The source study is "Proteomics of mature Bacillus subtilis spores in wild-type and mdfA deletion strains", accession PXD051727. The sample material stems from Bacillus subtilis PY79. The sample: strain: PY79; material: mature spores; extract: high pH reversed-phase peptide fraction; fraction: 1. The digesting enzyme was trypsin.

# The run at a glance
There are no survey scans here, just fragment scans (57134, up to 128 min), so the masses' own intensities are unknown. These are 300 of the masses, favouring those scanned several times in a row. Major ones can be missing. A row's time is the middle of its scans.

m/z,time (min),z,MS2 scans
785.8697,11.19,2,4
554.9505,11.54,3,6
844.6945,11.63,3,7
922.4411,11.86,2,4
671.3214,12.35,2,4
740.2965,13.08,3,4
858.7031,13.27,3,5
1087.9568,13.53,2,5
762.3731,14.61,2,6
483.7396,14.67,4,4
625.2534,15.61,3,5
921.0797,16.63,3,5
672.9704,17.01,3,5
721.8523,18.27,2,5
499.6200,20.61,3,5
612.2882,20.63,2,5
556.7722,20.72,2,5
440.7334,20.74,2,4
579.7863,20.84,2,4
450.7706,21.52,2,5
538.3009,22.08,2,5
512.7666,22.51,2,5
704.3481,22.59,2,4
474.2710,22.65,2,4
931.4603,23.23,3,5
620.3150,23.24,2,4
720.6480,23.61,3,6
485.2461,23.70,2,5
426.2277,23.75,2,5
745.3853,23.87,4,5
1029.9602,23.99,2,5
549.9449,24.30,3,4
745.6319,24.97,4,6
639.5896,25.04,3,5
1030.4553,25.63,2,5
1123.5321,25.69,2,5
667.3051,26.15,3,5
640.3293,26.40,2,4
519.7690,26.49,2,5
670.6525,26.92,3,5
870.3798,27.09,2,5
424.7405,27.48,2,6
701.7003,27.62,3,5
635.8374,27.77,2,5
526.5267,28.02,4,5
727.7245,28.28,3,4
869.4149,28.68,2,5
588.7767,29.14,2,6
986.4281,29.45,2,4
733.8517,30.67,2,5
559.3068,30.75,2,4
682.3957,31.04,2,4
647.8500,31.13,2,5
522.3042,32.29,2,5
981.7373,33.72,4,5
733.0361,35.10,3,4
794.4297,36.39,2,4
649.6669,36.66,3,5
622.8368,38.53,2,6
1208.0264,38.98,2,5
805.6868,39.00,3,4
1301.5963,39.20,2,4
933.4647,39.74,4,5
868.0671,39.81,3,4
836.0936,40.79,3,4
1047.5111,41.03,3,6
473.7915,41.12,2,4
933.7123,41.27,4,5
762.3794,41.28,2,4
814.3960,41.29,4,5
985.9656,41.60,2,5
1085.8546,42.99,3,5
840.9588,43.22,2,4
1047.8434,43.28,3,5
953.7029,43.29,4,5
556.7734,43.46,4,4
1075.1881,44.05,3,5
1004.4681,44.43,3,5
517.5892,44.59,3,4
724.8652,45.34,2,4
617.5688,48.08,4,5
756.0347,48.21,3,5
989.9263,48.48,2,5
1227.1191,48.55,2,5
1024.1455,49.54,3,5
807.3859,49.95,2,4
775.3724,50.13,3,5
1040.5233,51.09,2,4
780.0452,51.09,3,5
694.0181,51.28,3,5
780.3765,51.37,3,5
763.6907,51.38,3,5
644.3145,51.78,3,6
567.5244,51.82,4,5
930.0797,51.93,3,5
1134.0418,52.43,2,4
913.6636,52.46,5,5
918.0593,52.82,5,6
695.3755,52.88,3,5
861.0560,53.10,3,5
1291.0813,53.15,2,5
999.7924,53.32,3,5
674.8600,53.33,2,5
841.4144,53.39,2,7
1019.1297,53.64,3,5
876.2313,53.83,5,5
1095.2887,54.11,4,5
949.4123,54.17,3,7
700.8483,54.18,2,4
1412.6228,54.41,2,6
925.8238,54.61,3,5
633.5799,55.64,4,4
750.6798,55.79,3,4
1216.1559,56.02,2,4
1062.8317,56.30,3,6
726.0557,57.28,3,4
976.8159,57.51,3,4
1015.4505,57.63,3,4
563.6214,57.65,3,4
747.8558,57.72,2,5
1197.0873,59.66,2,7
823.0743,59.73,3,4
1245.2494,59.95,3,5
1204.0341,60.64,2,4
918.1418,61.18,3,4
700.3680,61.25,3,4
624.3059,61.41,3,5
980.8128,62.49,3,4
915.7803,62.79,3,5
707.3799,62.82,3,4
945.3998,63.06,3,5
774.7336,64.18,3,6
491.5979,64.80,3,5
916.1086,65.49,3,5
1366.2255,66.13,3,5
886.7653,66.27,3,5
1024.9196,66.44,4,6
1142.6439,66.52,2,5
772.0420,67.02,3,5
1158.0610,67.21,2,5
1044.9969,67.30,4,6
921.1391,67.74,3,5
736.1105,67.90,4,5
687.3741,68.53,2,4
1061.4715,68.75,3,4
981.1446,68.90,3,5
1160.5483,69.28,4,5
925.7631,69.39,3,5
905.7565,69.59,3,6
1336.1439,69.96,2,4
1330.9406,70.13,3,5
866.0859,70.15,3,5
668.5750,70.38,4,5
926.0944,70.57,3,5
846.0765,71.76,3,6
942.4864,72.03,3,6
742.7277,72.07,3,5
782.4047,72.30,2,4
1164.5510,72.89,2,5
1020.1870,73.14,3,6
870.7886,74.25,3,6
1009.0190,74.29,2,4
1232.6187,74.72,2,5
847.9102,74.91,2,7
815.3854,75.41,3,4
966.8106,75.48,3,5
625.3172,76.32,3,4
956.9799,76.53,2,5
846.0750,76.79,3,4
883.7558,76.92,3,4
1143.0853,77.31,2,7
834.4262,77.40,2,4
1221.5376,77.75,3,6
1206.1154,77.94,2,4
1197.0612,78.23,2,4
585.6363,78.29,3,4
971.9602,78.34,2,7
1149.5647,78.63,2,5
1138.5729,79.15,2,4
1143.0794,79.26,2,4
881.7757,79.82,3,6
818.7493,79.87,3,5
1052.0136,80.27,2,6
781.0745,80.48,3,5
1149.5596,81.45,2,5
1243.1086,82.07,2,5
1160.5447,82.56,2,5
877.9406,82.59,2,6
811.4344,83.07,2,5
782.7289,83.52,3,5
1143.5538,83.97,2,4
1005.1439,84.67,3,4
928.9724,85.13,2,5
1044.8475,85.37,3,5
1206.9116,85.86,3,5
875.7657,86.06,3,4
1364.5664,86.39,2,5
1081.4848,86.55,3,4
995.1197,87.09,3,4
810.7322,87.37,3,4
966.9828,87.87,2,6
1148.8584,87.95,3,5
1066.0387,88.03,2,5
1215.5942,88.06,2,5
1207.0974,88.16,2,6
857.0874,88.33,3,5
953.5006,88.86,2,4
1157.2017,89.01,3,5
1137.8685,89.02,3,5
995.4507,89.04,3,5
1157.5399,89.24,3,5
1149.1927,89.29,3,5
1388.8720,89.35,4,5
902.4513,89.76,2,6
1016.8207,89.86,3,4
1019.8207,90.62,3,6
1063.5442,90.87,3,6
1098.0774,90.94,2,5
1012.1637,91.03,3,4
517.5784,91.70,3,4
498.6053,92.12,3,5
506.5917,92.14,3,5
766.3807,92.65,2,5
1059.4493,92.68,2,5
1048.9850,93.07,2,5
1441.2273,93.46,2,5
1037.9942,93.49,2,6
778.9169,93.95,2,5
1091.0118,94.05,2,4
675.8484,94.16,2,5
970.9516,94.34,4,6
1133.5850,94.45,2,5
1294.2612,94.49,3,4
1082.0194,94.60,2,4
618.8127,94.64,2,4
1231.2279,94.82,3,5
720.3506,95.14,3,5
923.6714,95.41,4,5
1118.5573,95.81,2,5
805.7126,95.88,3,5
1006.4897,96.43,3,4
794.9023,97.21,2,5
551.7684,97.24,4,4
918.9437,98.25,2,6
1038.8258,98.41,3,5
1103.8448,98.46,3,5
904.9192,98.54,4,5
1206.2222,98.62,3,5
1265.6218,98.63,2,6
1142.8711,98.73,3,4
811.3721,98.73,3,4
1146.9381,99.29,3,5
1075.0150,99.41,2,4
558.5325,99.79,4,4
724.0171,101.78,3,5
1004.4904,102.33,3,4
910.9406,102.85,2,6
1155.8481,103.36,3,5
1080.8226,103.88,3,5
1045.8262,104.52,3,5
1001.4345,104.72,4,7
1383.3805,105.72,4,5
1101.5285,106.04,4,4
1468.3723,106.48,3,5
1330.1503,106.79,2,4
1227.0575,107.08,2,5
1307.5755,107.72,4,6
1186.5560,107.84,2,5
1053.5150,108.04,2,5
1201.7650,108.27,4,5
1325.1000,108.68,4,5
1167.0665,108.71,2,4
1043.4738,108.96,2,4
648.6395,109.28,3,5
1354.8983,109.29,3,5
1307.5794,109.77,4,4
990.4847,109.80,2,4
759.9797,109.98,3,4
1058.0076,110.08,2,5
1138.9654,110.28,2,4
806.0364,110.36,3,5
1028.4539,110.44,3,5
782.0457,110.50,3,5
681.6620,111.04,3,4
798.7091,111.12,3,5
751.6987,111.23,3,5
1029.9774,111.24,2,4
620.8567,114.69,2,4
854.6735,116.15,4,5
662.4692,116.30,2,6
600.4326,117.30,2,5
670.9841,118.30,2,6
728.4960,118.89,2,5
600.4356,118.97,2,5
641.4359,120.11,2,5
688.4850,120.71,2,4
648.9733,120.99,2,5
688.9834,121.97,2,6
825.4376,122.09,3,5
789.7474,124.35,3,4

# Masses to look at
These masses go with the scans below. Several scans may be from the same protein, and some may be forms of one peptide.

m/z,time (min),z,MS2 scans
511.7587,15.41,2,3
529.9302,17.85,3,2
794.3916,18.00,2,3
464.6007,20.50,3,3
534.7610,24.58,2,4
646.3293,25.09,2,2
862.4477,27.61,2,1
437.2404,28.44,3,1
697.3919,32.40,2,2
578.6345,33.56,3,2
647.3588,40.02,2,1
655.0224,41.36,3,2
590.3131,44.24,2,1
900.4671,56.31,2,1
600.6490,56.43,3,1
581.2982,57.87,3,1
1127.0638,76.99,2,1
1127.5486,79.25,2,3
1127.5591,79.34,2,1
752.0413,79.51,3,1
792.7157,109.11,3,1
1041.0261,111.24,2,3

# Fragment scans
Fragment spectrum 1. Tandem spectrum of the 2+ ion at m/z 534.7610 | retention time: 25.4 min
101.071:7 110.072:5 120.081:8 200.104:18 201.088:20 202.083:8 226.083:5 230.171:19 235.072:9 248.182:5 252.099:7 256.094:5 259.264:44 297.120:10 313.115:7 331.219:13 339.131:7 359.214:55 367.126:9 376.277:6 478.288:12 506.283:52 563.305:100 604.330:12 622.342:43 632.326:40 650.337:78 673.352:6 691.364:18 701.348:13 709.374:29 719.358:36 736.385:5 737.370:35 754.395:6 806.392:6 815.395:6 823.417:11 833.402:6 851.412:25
What each peak is: 563.305 b3; 650.337 b4; 359.214 b1; 506.283 b2; 622.342 a4; 632.326 b4-H2O; 719.358 b5-H2O; 737.370 b5; 709.374 a5; 851.412 b6; 201.088 y2-NH3; 230.171 intact tag; 200.104 y2-H2O; 331.219 a1; 478.288 a2; 823.417 a6; 120.081 imm F; 202.083 int. SN; 101.071 imm Q; 833.402 b6-H2O
Shortlist:
1) [+229.1629]-EFGSSNQA [99%]
Protein: Probable fructose-bisphosphate aldolase (fbaA, P13243)

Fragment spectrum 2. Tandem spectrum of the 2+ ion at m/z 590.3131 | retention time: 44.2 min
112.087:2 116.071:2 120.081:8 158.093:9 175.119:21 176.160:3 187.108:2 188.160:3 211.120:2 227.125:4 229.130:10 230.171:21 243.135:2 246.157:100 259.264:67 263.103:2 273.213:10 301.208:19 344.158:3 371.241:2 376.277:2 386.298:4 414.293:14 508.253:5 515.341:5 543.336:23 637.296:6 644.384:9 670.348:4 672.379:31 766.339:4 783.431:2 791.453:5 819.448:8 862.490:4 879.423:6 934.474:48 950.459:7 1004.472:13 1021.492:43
What each peak is: 246.157 y2; 934.474 b6; 672.379 b4; 543.336 b3; 175.119 y1; 230.171 intact tag; 301.208 b1; 414.293 b2; 229.130 y2-NH3; 273.213 a1; 644.384 a4; 158.093 y1-NH3; 120.081 imm F; 819.448 b5; 879.423 y7; 637.296 y5; 515.341 a3; 791.453 a5; 508.253 y4; 766.339 y6; 386.298 a2; 344.158 y3-NH3; 263.103 int. FD; 243.135 int. LE; 112.087 imm R-NH3
Shortlist:
1) [+229.1629]-ALEEFDAR [99%]
Protein: Phosphopentomutase (drm, P46353)

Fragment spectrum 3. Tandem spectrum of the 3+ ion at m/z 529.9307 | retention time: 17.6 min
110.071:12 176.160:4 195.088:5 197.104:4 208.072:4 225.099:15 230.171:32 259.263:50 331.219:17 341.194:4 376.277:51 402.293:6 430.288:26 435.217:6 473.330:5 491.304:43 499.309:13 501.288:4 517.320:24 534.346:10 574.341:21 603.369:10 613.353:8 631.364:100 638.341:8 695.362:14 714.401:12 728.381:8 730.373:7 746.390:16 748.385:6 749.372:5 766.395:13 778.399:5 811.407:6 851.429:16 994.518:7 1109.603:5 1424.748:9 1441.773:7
What each peak is: 631.364 b4; 376.277 y1; 491.304 y2; 230.171 intact tag; 430.288 b2; 517.320 b3; 574.341 y3-CH4SO; 331.219 b1; 746.390 y5-CH4SO; 695.362 y4; 499.309 b3-H2O; 714.401 b5-CH4SO; 603.369 a4; 613.353 b4-H2O; 638.341 y3; 402.293 a2; 778.399 b5
Shortlist:
1) [+229.1629]-TVSNM[+15.9949]DGM[+15.9949]DK[+229.1629] [99%]
Protein: Phosphopentomutase (drm, P46353)

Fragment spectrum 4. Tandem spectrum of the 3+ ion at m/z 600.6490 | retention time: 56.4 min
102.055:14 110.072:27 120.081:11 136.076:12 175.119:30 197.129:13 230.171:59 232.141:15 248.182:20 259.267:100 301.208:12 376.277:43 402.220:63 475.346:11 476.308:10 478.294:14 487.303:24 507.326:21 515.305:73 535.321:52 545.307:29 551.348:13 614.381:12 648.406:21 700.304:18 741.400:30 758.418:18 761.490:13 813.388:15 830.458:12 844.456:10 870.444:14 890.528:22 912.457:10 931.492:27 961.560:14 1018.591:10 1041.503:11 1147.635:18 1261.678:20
What each peak is: 515.305 b3; 402.220 b2; 230.171 intact tag; 741.400 b5; 175.119 y1; 545.307 y4; 758.418 y6; 102.055 imm E; 870.444 b6
Shortlist:
1) [+229.1629]-GDIPEETANVLQER [99%]
Protein: Sodium, potassium, lithium and rubidium/H(+) antiporter (nhaK, O32212)

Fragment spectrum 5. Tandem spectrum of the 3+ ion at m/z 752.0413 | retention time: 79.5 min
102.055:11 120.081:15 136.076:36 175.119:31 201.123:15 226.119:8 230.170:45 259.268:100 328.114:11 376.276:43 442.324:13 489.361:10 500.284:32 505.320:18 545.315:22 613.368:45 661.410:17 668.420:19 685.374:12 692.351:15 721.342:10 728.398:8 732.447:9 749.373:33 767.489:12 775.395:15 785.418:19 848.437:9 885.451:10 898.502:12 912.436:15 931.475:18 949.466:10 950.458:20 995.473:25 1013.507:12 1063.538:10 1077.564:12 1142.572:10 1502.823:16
What each peak is: 613.368 y5; 230.170 intact tag; 136.076 imm Y; 749.373 b5; 500.284 y4; 175.119 y1; 995.473 b7-H2O; 545.315 b3; 785.418 y7; 912.436 b6; 692.351 b4; 685.374 b5-CH4SO; 898.502 y8; 102.055 imm E; 1142.572 y10; 848.437 b6-CH4SO; 728.398 y6
Shortlist:
1) [+229.1629]-LSDM[+15.9949]GYTVEDLGDIPIN[+0.9840]R [95%]
Protein: Arginase (rocF, P39138)

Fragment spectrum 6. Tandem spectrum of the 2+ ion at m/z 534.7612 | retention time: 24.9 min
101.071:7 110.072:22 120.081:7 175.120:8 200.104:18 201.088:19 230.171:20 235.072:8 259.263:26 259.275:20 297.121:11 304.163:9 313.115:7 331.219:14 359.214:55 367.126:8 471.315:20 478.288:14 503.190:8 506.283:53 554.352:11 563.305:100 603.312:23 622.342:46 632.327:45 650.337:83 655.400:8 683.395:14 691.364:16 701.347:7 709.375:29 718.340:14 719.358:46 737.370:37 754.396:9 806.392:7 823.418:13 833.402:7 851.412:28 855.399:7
The same precursor as scan 1. The peaks in common include that scan's b1, b2, b3, b4, b5 and b6.
What each peak is: 563.305 b3; 650.337 b4; 359.214 b1; 506.283 b2; 622.342 a4; 719.358 b5-H2O; 632.327 b4-H2O; 737.370 b5; 709.375 a5; 851.412 b6; 230.171 intact tag; 201.088 y2-NH3; 200.104 y2-H2O; 331.219 a1; 478.288 a2; 823.418 a6; 833.402 b6-H2O; 101.071 imm Q; 120.081 imm F
Shortlist:
1) [+229.1629]-EFGSSNQA [99%]
Protein: Probable fructose-bisphosphate aldolase (fbaA, P13243)

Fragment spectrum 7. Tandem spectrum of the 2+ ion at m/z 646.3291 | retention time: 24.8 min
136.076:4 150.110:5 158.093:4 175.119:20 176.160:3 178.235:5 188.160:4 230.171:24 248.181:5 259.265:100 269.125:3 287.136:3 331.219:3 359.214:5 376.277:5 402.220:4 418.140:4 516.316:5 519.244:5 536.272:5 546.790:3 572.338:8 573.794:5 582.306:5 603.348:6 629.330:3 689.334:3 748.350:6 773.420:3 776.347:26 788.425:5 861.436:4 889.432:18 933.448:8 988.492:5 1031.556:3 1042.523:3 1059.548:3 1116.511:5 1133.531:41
What each peak is: 776.347 b4; 230.171 intact tag; 175.119 y1; 889.432 b5; 933.448 y7; 748.350 a4; 516.316 y4; 519.244 b2; 988.492 b6; 359.214 b1; 158.093 y1-NH3; 861.436 a5; 418.140 int. C[+57.0215]QE; 331.219 a1; 773.420 y6; 287.136 y2-NH3
Shortlist:
1) [+229.1629]-EC[+57.0215]QELVER [99%]
Protein: Probable fructose-bisphosphate aldolase (fbaA, P13243)

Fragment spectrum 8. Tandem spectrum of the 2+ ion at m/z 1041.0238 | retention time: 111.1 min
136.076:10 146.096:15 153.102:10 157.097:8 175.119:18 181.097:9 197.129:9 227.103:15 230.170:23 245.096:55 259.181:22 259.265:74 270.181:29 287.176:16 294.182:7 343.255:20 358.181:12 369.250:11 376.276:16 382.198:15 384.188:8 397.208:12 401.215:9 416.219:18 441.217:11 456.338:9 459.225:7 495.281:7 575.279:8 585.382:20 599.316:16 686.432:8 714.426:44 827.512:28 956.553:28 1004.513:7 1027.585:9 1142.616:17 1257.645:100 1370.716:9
What each peak is: 1257.645 b9; 714.426 b4; 956.553 b6; 827.512 b5; 230.170 intact tag; 343.255 b1; 585.382 b3; 1142.616 b8; 358.181 int. IPM[+15.9949]; 136.076 imm Y; 1027.585 b7; 456.338 b2; 686.432 a4; 459.225 int. PM[+15.9949]LT
Shortlist:
1) [+229.1629]-LLEELEADDIPM[+15.9949]LTAY [90%]
Protein: GTPase HflX (hflX, P94478)

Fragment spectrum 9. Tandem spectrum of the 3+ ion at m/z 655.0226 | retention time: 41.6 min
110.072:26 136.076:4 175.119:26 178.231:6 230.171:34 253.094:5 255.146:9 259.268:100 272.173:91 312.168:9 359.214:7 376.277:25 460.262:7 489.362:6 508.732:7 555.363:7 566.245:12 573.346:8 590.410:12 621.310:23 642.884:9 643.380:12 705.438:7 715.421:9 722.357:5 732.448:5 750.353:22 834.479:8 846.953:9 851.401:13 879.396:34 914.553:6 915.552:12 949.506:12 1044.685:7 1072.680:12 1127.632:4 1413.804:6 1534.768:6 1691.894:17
What each peak is: 272.173 y2; 230.171 intact tag; 175.119 y1; 1691.894 b11; 1072.680 b6; 642.884 b8^2; 715.421 b5; 255.146 y2-NH3; 573.346 b3; 460.262 b2; 1044.685 a6; 359.214 b1; 1413.804 b9; 136.076 imm Y
Shortlist:
1) [+229.1629]-ETLAAK[+229.1629]PDEYDPR [99%]
Protein: Probable fructose-bisphosphate aldolase (fbaA, P13243)
Likely co-fragmented peptide: [+229.1629]-FEDEEHDEDTIK[+229.1629] (3+, m/z 655.65): 376.277 y1; 489.362 y2; 590.410 y3; 621.310 b3; 705.438 y4; 750.353 b4; 834.479 y5; 879.396 b5; 949.506 y6

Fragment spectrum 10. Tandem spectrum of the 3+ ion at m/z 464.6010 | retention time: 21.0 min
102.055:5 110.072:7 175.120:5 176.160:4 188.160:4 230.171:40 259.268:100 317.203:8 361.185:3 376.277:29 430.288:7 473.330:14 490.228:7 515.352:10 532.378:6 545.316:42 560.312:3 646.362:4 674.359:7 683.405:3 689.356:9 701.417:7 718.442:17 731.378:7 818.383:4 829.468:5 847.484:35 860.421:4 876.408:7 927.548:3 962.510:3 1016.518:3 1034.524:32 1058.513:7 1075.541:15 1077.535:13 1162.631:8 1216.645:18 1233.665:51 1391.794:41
What each peak is: 545.316 b3; 1391.794 precursor; 230.171 intact tag; 847.484 y5; 376.277 y1; 718.442 y4; 515.352 y2-NH3; 317.203 b1; 430.288 b2; 701.417 y4-NH3; 731.378 b5; 674.359 b4; 532.378 y2; 829.468 y5-H2O; 102.055 imm E; 860.421 b6; 646.362 a4; 1016.518 b7; 962.510 y6
Shortlist:
1) [+229.1629]-SLDEGERK[+229.1629] [99%]
Protein: Arginase (rocF, P39138)

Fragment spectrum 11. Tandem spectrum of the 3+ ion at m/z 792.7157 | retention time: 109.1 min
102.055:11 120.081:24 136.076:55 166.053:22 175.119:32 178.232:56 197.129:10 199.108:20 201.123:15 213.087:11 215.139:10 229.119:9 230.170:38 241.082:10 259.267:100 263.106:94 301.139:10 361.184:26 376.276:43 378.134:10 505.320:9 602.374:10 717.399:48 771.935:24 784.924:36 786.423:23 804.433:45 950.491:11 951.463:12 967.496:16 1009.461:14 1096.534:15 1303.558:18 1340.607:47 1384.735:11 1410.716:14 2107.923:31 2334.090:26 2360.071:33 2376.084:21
What each peak is: 263.106 y2; 136.076 imm Y; 717.399 b5; 1340.607 b10; 804.433 b6; 230.170 intact tag; 120.081 imm F; 786.423 b6-H2O; 166.053 y1; 199.108 y2-CH4SO; 967.496 b7; 1096.534 b8; 102.055 imm E; 602.374 b4; 378.134 y3
Shortlist:
1) [+229.1629]-LTSADSYEEDLLFATLDPM[+15.9949] [99%]
Protein: GTPase HflX (hflX, P94478)

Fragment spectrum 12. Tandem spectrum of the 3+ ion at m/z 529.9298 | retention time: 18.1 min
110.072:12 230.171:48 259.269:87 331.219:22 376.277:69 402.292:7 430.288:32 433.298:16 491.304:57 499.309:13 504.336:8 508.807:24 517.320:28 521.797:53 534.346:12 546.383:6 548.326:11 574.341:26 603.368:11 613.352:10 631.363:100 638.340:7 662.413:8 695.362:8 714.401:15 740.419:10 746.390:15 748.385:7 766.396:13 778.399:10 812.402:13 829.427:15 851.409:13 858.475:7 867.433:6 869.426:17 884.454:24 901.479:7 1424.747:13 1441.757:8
The same precursor as scan 3. The peaks in common include scan 3's b2, b3, b4, b5, y1, y2, y3 and y4.
What each peak is: 631.363 b4; 376.277 y1; 491.304 y2; 230.171 intact tag; 430.288 b2; 517.320 b3; 574.341 y3-CH4SO; 331.219 b1; 746.390 y5-CH4SO; 714.401 b5-CH4SO; 829.427 b6-CH4SO; 499.309 b3-H2O; 603.368 a4; 613.352 b4-H2O; 778.399 b5; 695.362 y4; 402.292 a2; 638.340 y3
Shortlist:
1) [+229.1629]-TVSNM[+15.9949]DGM[+15.9949]DK[+229.1629] [99%]
Protein: Phosphopentomutase (drm, P46353)

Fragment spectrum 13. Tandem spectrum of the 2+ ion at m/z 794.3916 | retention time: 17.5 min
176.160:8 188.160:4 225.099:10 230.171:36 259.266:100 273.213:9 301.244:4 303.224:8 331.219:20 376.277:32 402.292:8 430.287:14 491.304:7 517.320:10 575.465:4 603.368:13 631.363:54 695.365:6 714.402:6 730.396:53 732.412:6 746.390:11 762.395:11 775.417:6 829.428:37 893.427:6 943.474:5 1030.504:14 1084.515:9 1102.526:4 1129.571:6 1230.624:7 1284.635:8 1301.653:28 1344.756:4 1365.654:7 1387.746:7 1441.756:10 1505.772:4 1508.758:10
The same neutral mass as scan 12, in a different charge state. Shared peaks include scan 12's b1, b2, b3, b4, y1, y2 and y4.
What each peak is: 631.363 b4; 829.428 b6-CH4SO; 230.171 intact tag; 376.277 y1; 331.219 b1; 430.287 b2; 603.368 a4; 746.390 y5-CH4SO; 762.395 precursor-CH4SO^2; 517.320 b3; 402.292 a2; 303.224 a1; 491.304 y2; 695.365 y4; 714.402 b5-CH4SO; 893.427 b6
Shortlist:
1) [+229.1629]-TVSNM[+15.9949]DGM[+15.9949]DK[+229.1629] [99%]
Protein: Phosphopentomutase (drm, P46353)

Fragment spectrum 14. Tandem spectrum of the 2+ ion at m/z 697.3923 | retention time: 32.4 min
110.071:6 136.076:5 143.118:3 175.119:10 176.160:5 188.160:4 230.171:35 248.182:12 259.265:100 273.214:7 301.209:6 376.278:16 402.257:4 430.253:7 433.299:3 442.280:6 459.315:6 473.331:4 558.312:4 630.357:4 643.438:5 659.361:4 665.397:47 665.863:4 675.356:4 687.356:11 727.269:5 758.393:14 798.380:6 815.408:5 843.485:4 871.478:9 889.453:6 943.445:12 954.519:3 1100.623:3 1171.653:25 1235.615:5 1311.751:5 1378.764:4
What each peak is: 665.397 precursor-CH4SO^2; 230.171 intact tag; 376.278 y1; 758.393 b5; 687.356 b4; 871.478 b6; 273.214 a1; 430.253 b2; 459.315 y2-CH4SO; 301.209 b1; 643.438 y4-CH4SO; 659.361 a4; 558.312 b3; 402.257 a2; 843.485 a6; 954.519 b7-CH4SO
Shortlist:
1) [+229.1629]-AEQEALM[+15.9949]K[+229.1629] [99%]
Protein: Sodium, potassium, lithium and rubidium/H(+) antiporter (nhaK, O32212)

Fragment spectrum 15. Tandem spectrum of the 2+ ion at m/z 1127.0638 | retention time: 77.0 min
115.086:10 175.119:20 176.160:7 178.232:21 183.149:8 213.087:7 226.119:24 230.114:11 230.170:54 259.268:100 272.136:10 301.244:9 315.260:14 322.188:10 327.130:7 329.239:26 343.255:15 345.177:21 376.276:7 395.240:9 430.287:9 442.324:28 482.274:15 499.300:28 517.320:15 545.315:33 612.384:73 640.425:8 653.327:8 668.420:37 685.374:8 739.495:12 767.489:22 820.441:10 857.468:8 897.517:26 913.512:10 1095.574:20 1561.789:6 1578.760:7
Against scan 5, this peptide measures about 0.99 Da lighter. The peaks in common include that scan's b3 and y1. Moved by the same mass: that scan's y4 to 499.300, y5 to 612.384, y8 to 897.517.
What each peak is: 612.384 y5; 230.170 intact tag; 545.315 b3; 499.300 y4; 897.517 y8; 175.119 y1; 517.320 a3; 343.255 b1; 482.274 y4-NH3; 315.260 a1; 272.136 y2-NH3; 430.287 b2; 685.374 b5-CH4SO; 1561.789 y14
Shortlist:
1) [+229.1629]-LSDM[+15.9949]GYTVEDLGDIPINR [90%]
Protein: Arginase (rocF, P39138)

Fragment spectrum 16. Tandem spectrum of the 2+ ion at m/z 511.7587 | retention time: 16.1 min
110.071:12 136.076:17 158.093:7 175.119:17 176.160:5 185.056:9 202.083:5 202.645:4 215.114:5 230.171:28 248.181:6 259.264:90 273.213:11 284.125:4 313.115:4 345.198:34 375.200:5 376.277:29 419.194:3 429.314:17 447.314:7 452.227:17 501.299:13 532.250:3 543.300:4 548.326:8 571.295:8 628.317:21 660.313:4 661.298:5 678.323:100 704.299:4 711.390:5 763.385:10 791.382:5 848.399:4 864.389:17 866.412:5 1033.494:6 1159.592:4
What each peak is: 678.323 y6; 345.198 b1; 230.171 intact tag; 628.317 b4; 452.227 y4; 175.119 y1; 136.076 imm Y; 763.385 a5; 571.295 b3; 158.093 y1-NH3; 661.298 y6-NH3; 791.382 b5; 215.114 y2-NH3; 284.125 int. PEG; 848.399 b6; 543.300 a3; 660.313 y6-H2O
Shortlist:
1) [+229.1629]-DPEGYGR [99%]
Protein: Phosphopentomutase (drm, P46353)

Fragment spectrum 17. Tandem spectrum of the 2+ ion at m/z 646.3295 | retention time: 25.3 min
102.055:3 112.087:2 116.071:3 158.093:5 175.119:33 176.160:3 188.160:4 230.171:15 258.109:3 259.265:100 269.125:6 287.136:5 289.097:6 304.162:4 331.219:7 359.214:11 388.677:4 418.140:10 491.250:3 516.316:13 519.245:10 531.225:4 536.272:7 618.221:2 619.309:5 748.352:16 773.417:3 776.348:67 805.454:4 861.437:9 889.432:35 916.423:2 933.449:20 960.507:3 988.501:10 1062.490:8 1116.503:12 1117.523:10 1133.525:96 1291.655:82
Same precursor as scan 7. Shared peaks include that scan's b2, b4, b5, b6, y1, y4, y6 and y7.
What each peak is: 1291.655 precursor; 776.348 b4; 889.432 b5; 175.119 y1; 933.449 y7; 748.352 a4; 230.171 intact tag; 516.316 y4; 359.214 b1; 519.245 b2; 418.140 int. C[+57.0215]QE; 988.501 b6; 861.437 a5; 331.219 a1; 158.093 y1-NH3; 619.309 a3; 287.136 y2-NH3; 304.162 y2; 531.225 int. C[+57.0215]QEL; 491.250 a2; 773.417 y6; 102.055 imm E; 960.507 a6; 112.087 imm R-NH3; 916.423 y7-NH3
Shortlist:
1) [+229.1629]-EC[+57.0215]QELVER [99%]
Protein: Probable fructose-bisphosphate aldolase (fbaA, P13243)

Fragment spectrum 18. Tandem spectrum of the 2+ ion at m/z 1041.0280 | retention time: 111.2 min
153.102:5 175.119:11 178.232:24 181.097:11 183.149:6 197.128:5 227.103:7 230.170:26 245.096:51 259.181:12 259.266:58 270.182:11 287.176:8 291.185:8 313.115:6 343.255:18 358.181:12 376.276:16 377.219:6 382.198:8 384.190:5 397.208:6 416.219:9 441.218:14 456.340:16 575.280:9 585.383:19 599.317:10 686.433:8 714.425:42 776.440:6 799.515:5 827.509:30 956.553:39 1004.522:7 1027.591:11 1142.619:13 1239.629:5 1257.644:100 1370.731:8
The same precursor as scan 8 and at about the same time. Recurring here: that scan's b2, b3, b4, b5, b6, b7, b8 and b9.
What each peak is: 1257.644 b9; 245.096 int. PM[+15.9949]; 714.425 b4; 956.553 b6; 827.509 b5; 230.170 intact tag; 585.383 b3; 343.255 b1; 456.340 b2; 1142.619 b8; 358.181 int. IPM[+15.9949]; 1027.591 b7; 686.433 a4; 1370.731 b10; 799.515 a5; 1239.629 b9-H2O
Shortlist:
1) [+229.1629]-LLEELEADDIPM[+15.9949]LTAY [98%]
Protein: GTPase HflX (hflX, P94478)

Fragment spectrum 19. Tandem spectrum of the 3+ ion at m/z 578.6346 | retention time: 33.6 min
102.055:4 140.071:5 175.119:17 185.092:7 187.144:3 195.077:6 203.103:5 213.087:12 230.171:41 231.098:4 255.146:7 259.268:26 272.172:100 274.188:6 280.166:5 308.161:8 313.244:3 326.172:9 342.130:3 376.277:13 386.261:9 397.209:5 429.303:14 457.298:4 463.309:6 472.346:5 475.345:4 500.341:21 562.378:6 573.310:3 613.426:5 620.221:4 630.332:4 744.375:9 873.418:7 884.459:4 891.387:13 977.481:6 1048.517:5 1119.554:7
Relative to scan 9, the neutral mass is about 229.16 Da lighter. The peaks in common include scan 9's y1 and y2. Shifted by that mass: scan 9's b2 to 231.098.
What each peak is: 272.172 y2; 230.171 intact tag; 500.341 int. AAK[+229.1629]; 175.119 y1; 429.303 int. AK[+229.1629]; 891.387 y7; 213.087 b2-H2O; 326.172 b3-H2O; 255.146 y2-NH3; 203.103 a2; 397.209 b4-H2O; 613.426 int. LAAK[+229.1629]; 231.098 b2; 620.221 int. PDEYD; 102.055 a1; 342.130 int. PDE
Shortlist:
1) ETLAAK[+229.1629]PDEYDPR [80%]
Protein: Probable fructose-bisphosphate aldolase (fbaA, P13243), if the peptide is right

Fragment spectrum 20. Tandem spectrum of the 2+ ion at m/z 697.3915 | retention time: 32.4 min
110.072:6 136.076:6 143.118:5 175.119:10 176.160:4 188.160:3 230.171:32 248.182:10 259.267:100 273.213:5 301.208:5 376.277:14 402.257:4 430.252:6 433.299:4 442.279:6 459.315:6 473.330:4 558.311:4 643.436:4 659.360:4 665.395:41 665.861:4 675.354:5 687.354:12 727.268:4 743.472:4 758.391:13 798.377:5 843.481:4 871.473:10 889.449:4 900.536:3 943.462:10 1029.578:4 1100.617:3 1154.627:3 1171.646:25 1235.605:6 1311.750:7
The same precursor as scan 14 and at about the same time. Shared peaks include that scan's b1, b2, b3, b4, b5, b6 and y1.
What each peak is: 665.395 precursor-CH4SO^2; 230.171 intact tag; 376.277 y1; 758.391 b5; 687.354 b4; 871.473 b6; 430.252 b2; 459.315 y2-CH4SO; 273.213 a1; 301.208 b1; 643.436 y4-CH4SO; 402.257 a2; 659.360 a4; 558.311 b3; 843.481 a6; 1029.578 y7-CH4SO; 900.536 y6-CH4SO
Shortlist:
1) [+229.1629]-AEQEALM[+15.9949]K[+229.1629] [99%]
Protein: Sodium, potassium, lithium and rubidium/H(+) antiporter (nhaK, O32212)

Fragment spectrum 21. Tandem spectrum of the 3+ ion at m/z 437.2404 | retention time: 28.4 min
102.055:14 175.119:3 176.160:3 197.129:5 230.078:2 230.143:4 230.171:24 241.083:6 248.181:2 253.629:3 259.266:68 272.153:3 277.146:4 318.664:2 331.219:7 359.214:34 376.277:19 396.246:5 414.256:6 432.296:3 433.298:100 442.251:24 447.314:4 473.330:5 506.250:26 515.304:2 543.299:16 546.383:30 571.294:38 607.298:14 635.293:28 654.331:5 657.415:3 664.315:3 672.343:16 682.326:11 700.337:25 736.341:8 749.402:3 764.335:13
What each peak is: 433.298 y2; 571.294 b3-CH4SO; 359.214 b1; 546.383 y3; 635.293 b3; 506.250 b2; 700.337 b4-CH4SO; 230.171 intact tag; 442.251 b2-CH4SO; 376.277 y1; 102.055 imm E; 607.298 a3; 764.335 b4; 736.341 a4; 331.219 a1; 657.415 y4-H2O
Shortlist:
1) [+229.1629]-EM[+15.9949]EEIGK[+229.1629] [99%]
Protein: Probable fructose-bisphosphate aldolase (fbaA, P13243)

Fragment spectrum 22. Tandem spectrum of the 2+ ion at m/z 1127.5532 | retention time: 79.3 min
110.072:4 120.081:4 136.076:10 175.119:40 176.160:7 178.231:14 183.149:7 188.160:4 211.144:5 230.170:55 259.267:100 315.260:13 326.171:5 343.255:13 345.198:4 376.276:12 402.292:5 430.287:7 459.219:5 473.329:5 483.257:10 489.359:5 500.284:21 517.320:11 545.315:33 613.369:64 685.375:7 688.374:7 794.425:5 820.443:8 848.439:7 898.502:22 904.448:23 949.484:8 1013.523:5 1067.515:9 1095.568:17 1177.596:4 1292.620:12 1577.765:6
Same neutral mass as scan 5, in a different charge state and at about the same time. Recurring here: scan 5's b3, y1, y4, y5 and y8.
What each peak is: 613.369 y5; 230.170 intact tag; 175.119 y1; 545.315 b3; 898.502 y8; 500.284 y4; 1095.568 precursor-CH4SO^2; 315.260 a1; 343.255 b1; 1292.620 b10-CH4SO; 517.320 a3; 483.257 y4-NH3; 136.076 imm Y; 949.484 b7-CH4SO; 183.149 int. IP-CO; 430.287 b2; 848.439 b6-CH4SO; 685.375 b5-CH4SO; 1577.765 b13-CH4SO; 402.292 a2; 1013.523 y9; 326.171 int. DIP; 211.144 int. IP; 1177.596 b9-CH4SO
Shortlist:
1) [+229.1629]-LSDM[+15.9949]GYTVEDLGDIPIN[+0.9840]R [90%]
Protein: Arginase (rocF, P39138)

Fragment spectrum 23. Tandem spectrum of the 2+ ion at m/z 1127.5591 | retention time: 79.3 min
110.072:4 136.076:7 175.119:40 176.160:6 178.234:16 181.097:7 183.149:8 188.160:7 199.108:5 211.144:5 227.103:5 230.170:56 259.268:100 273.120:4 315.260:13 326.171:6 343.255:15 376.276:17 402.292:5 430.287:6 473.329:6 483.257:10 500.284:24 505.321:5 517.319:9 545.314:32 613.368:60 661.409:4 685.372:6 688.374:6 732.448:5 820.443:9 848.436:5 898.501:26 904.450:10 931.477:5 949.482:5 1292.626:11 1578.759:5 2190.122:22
Same neutral mass as scan 5, in a different charge state and at about the same time. Shared peaks include scan 5's b3, y1, y4, y5 and y8.
What each peak is: 613.368 y5; 230.170 intact tag; 175.119 y1; 545.314 b3; 898.501 y8; 500.284 y4; 343.255 b1; 315.260 a1; 1292.626 b10-CH4SO; 483.257 y4-NH3; 517.319 a3; 183.149 int. IP-CO; 136.076 imm Y; 430.287 b2; 326.171 int. DIP; 685.372 b5-CH4SO; 848.436 b6-CH4SO; 949.482 b7-CH4SO; 402.292 a2; 211.144 int. IP; 273.120 y2-NH3
Shortlist:
1) [+229.1629]-LSDM[+15.9949]GYTVEDLGDIPIN[+0.9840]R [90%]
Protein: Arginase (rocF, P39138)

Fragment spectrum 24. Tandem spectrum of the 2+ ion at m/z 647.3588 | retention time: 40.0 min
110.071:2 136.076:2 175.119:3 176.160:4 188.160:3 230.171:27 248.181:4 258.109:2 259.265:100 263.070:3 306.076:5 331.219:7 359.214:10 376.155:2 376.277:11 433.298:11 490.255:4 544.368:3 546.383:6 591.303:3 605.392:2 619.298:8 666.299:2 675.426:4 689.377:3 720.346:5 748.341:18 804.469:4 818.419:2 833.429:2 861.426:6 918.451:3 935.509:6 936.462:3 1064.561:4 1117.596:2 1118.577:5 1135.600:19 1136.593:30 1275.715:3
Compared with scan 21, this peptide measures about 16.00 Da lighter. Recurring here: scan 21's b1, y1, y2 and y3. Moved by the same mass: scan 21's b2 to 490.255, b3 to 619.298, b4 to 748.341.
What each peak is: 230.171 intact tag; 748.341 b4; 376.277 y1; 433.298 y2; 359.214 b1; 619.298 b3; 331.219 a1; 861.426 b5; 935.509 y6; 546.383 y3; 720.346 a4; 490.255 b2; 675.426 y4; 804.469 y5; 918.451 b6; 591.303 a3; 833.429 a5
Shortlist:
1) [+229.1629]-EMEEIGK[+229.1629] [99%]
Protein: Probable fructose-bisphosphate aldolase (fbaA, P13243)

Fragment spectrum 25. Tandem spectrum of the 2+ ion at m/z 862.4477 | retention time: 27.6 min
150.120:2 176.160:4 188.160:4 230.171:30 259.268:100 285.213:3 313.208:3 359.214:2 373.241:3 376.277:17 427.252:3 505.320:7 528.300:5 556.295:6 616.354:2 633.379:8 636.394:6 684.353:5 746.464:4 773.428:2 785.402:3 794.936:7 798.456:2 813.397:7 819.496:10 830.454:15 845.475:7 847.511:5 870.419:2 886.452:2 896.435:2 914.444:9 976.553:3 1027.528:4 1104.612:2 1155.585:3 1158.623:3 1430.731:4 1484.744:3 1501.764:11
What each peak is: 230.171 intact tag; 376.277 y1; 830.454 precursor-CH4SO^2; 914.444 b6-CH4SO; 633.379 y3; 813.397 b5-CH4SO; 505.320 y2; 556.295 b3-CH4SO; 847.511 y5; 684.353 b4-CH4SO; 1027.528 b7-CH4SO; 746.464 y4; 1155.585 b8-CH4SO; 976.553 y6; 427.252 b2-CH4SO; 616.354 y3-NH3; 1104.612 y7
Shortlist:
1) [+229.1629]-M[+15.9949]NEQETIQEK[+229.1629] [99%]
Protein: GTPase HflX (hflX, P94478)

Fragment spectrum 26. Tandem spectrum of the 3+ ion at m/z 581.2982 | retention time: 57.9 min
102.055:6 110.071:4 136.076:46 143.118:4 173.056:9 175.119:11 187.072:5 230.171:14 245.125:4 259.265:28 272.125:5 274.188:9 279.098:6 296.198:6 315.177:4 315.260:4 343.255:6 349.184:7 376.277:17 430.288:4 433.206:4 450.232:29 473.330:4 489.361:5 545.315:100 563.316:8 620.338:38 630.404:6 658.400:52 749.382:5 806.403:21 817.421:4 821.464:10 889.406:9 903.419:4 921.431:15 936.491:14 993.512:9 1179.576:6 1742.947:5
What each peak is: 545.315 b3; 658.400 b4; 136.076 imm Y; 620.338 y6; 450.232 y4; 806.403 y8; 921.431 y9; 230.171 intact tag; 936.491 b6; 175.119 y1; 821.464 b5; 173.056 int. DG; 993.512 b7; 563.316 y5; 349.184 y3; 102.055 imm E; 343.255 b1; 1179.576 b9; 279.098 int. YD; 630.404 a4; 749.382 y7; 187.072 int. GE; 245.125 y2-NH3; 903.419 y9-H2O; 430.288 b2; 315.260 a1; 433.206 y4-NH3
Shortlist:
1) [+229.1629]-ISDIYDGEGITSSR [99%]
Protein: Phosphopentomutase (drm, P46353)

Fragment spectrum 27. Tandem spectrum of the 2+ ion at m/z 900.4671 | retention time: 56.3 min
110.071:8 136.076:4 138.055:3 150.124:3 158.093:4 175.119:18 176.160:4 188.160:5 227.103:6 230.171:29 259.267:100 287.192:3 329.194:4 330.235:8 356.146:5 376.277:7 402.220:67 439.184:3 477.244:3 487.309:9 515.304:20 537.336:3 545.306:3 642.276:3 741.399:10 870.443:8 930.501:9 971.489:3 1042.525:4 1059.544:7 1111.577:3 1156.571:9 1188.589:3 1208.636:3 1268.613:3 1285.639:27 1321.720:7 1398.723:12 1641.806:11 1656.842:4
The same neutral mass as scan 4, in a different charge state and at about the same time. Recurring here: scan 4's b2, b3, b5, b6, y1 and y4.
What each peak is: 402.220 b2; 230.171 intact tag; 1285.639 y11; 515.304 b3; 175.119 y1; 1398.723 y12; 741.399 b5; 1156.571 b9; 930.501 y8; 487.309 a3; 870.443 b6; 1059.544 y9; 227.103 int. PE; 356.146 int. PEE; 1042.525 b8; 158.093 y1-NH3; 287.192 b1; 1268.613 y11-NH3; 1188.589 y10; 642.276 int. PEETAN; 971.489 b7; 545.306 y4
Shortlist:
1) [+229.1629]-GDIPEETANVLQER [99%]
Protein: Sodium, potassium, lithium and rubidium/H(+) antiporter (nhaK, O32212)

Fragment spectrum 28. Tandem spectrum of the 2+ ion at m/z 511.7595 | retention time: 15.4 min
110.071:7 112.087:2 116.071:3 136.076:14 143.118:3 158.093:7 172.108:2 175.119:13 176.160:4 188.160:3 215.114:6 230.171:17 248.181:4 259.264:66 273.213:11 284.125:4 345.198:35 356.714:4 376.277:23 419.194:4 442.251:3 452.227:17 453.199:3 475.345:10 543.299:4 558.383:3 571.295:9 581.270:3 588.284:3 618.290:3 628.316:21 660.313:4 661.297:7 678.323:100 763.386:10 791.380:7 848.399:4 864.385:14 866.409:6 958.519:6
The same precursor as scan 16. Recurring here: that scan's b1, b3, b4, b5, b6, y1, y4 and y6.
What each peak is: 678.323 y6; 345.198 b1; 628.316 b4; 230.171 intact tag; 452.227 y4; 136.076 imm Y; 175.119 y1; 763.386 a5; 571.295 b3; 158.093 y1-NH3; 791.380 b5; 661.297 y6-NH3; 215.114 y2-NH3; 543.299 a3; 848.399 b6; 284.125 int. PEG; 660.313 y6-H2O; 581.270 y5; 442.251 b2; 112.087 imm R-NH3
Shortlist:
1) [+229.1629]-DPEGYGR [99%]
Protein: Phosphopentomutase (drm, P46353)

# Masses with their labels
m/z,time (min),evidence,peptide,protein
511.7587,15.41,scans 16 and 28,[+229.1629]-DPEGYGR,drm
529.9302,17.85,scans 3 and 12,[+229.1629]-TVSNM[+15.9949]DGM[+15.9949]DK[+229.1629],drm
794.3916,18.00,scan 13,[+229.1629]-TVSNM[+15.9949]DGM[+15.9949]DK[+229.1629],drm
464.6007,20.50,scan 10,[+229.1629]-SLDEGERK[+229.1629],rocF
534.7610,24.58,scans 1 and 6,[+229.1629]-EFGSSNQA,fbaA
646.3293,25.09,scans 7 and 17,[+229.1629]-EC[+57.0215]QELVER,fbaA
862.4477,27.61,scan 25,[+229.1629]-M[+15.9949]NEQETIQEK[+229.1629],hflX
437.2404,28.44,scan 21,[+229.1629]-EM[+15.9949]EEIGK[+229.1629],fbaA
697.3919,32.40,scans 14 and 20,[+229.1629]-AEQEALM[+15.9949]K[+229.1629],nhaK
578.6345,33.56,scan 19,ETLAAK[+229.1629]PDEYDPR (uncertain),"fbaA, if the peptide is right"
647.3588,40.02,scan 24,[+229.1629]-EMEEIGK[+229.1629],fbaA
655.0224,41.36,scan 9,[+229.1629]-ETLAAK[+229.1629]PDEYDPR,fbaA
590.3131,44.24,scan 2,[+229.1629]-ALEEFDAR,drm
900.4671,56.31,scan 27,[+229.1629]-GDIPEETANVLQER,nhaK
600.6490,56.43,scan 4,[+229.1629]-GDIPEETANVLQER,nhaK
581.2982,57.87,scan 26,[+229.1629]-ISDIYDGEGITSSR,drm
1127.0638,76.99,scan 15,[+229.1629]-LSDM[+15.9949]GYTVEDLGDIPINR,rocF
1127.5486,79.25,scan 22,[+229.1629]-LSDM[+15.9949]GYTVEDLGDIPIN[+0.9840]R,rocF
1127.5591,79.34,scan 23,[+229.1629]-LSDM[+15.9949]GYTVEDLGDIPIN[+0.9840]R,rocF
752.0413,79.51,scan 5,[+229.1629]-LSDM[+15.9949]GYTVEDLGDIPIN[+0.9840]R,rocF
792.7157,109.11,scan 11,[+229.1629]-LTSADSYEEDLLFATLDPM[+15.9949],hflX
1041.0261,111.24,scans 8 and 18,[+229.1629]-LLEELEADDIPM[+15.9949]LTAY,hflX

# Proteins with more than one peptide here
- Scans 1, 6, 7, 9, 17, 21 and 24: 4 peptides of Probable fructose-bisphosphate aldolase (fbaA, P13243). These scans cover residues 160-167, 194-200, 246-258 and 278-285 of its 285 residues. Scan 19 may belong here too.
- Scans 2, 3, 12, 13, 16, 26 and 28: 4 peptides of Phosphopentomutase (drm, P46353). These scans cover residues 243-256, 258-267 and 296-310 of its 394 residues.
- Scans 4, 14, 20 and 27: 2 peptides of Sodium, potassium, lithium and rubidium/H(+) antiporter (nhaK, O32212). These scans cover residues 492-499 and 504-517 of its 670 residues.
- Scans 5, 10, 15, 22 and 23: 2 peptides of Arginase (rocF, P39138). These scans cover residues 37-54 and 174-181 of its 296 residues.
- Scans 8, 11, 18 and 25: 3 peptides of GTPase HflX (hflX, P94478). These scans cover residues 1-10, 220-238 and 304-319 of its 420 residues.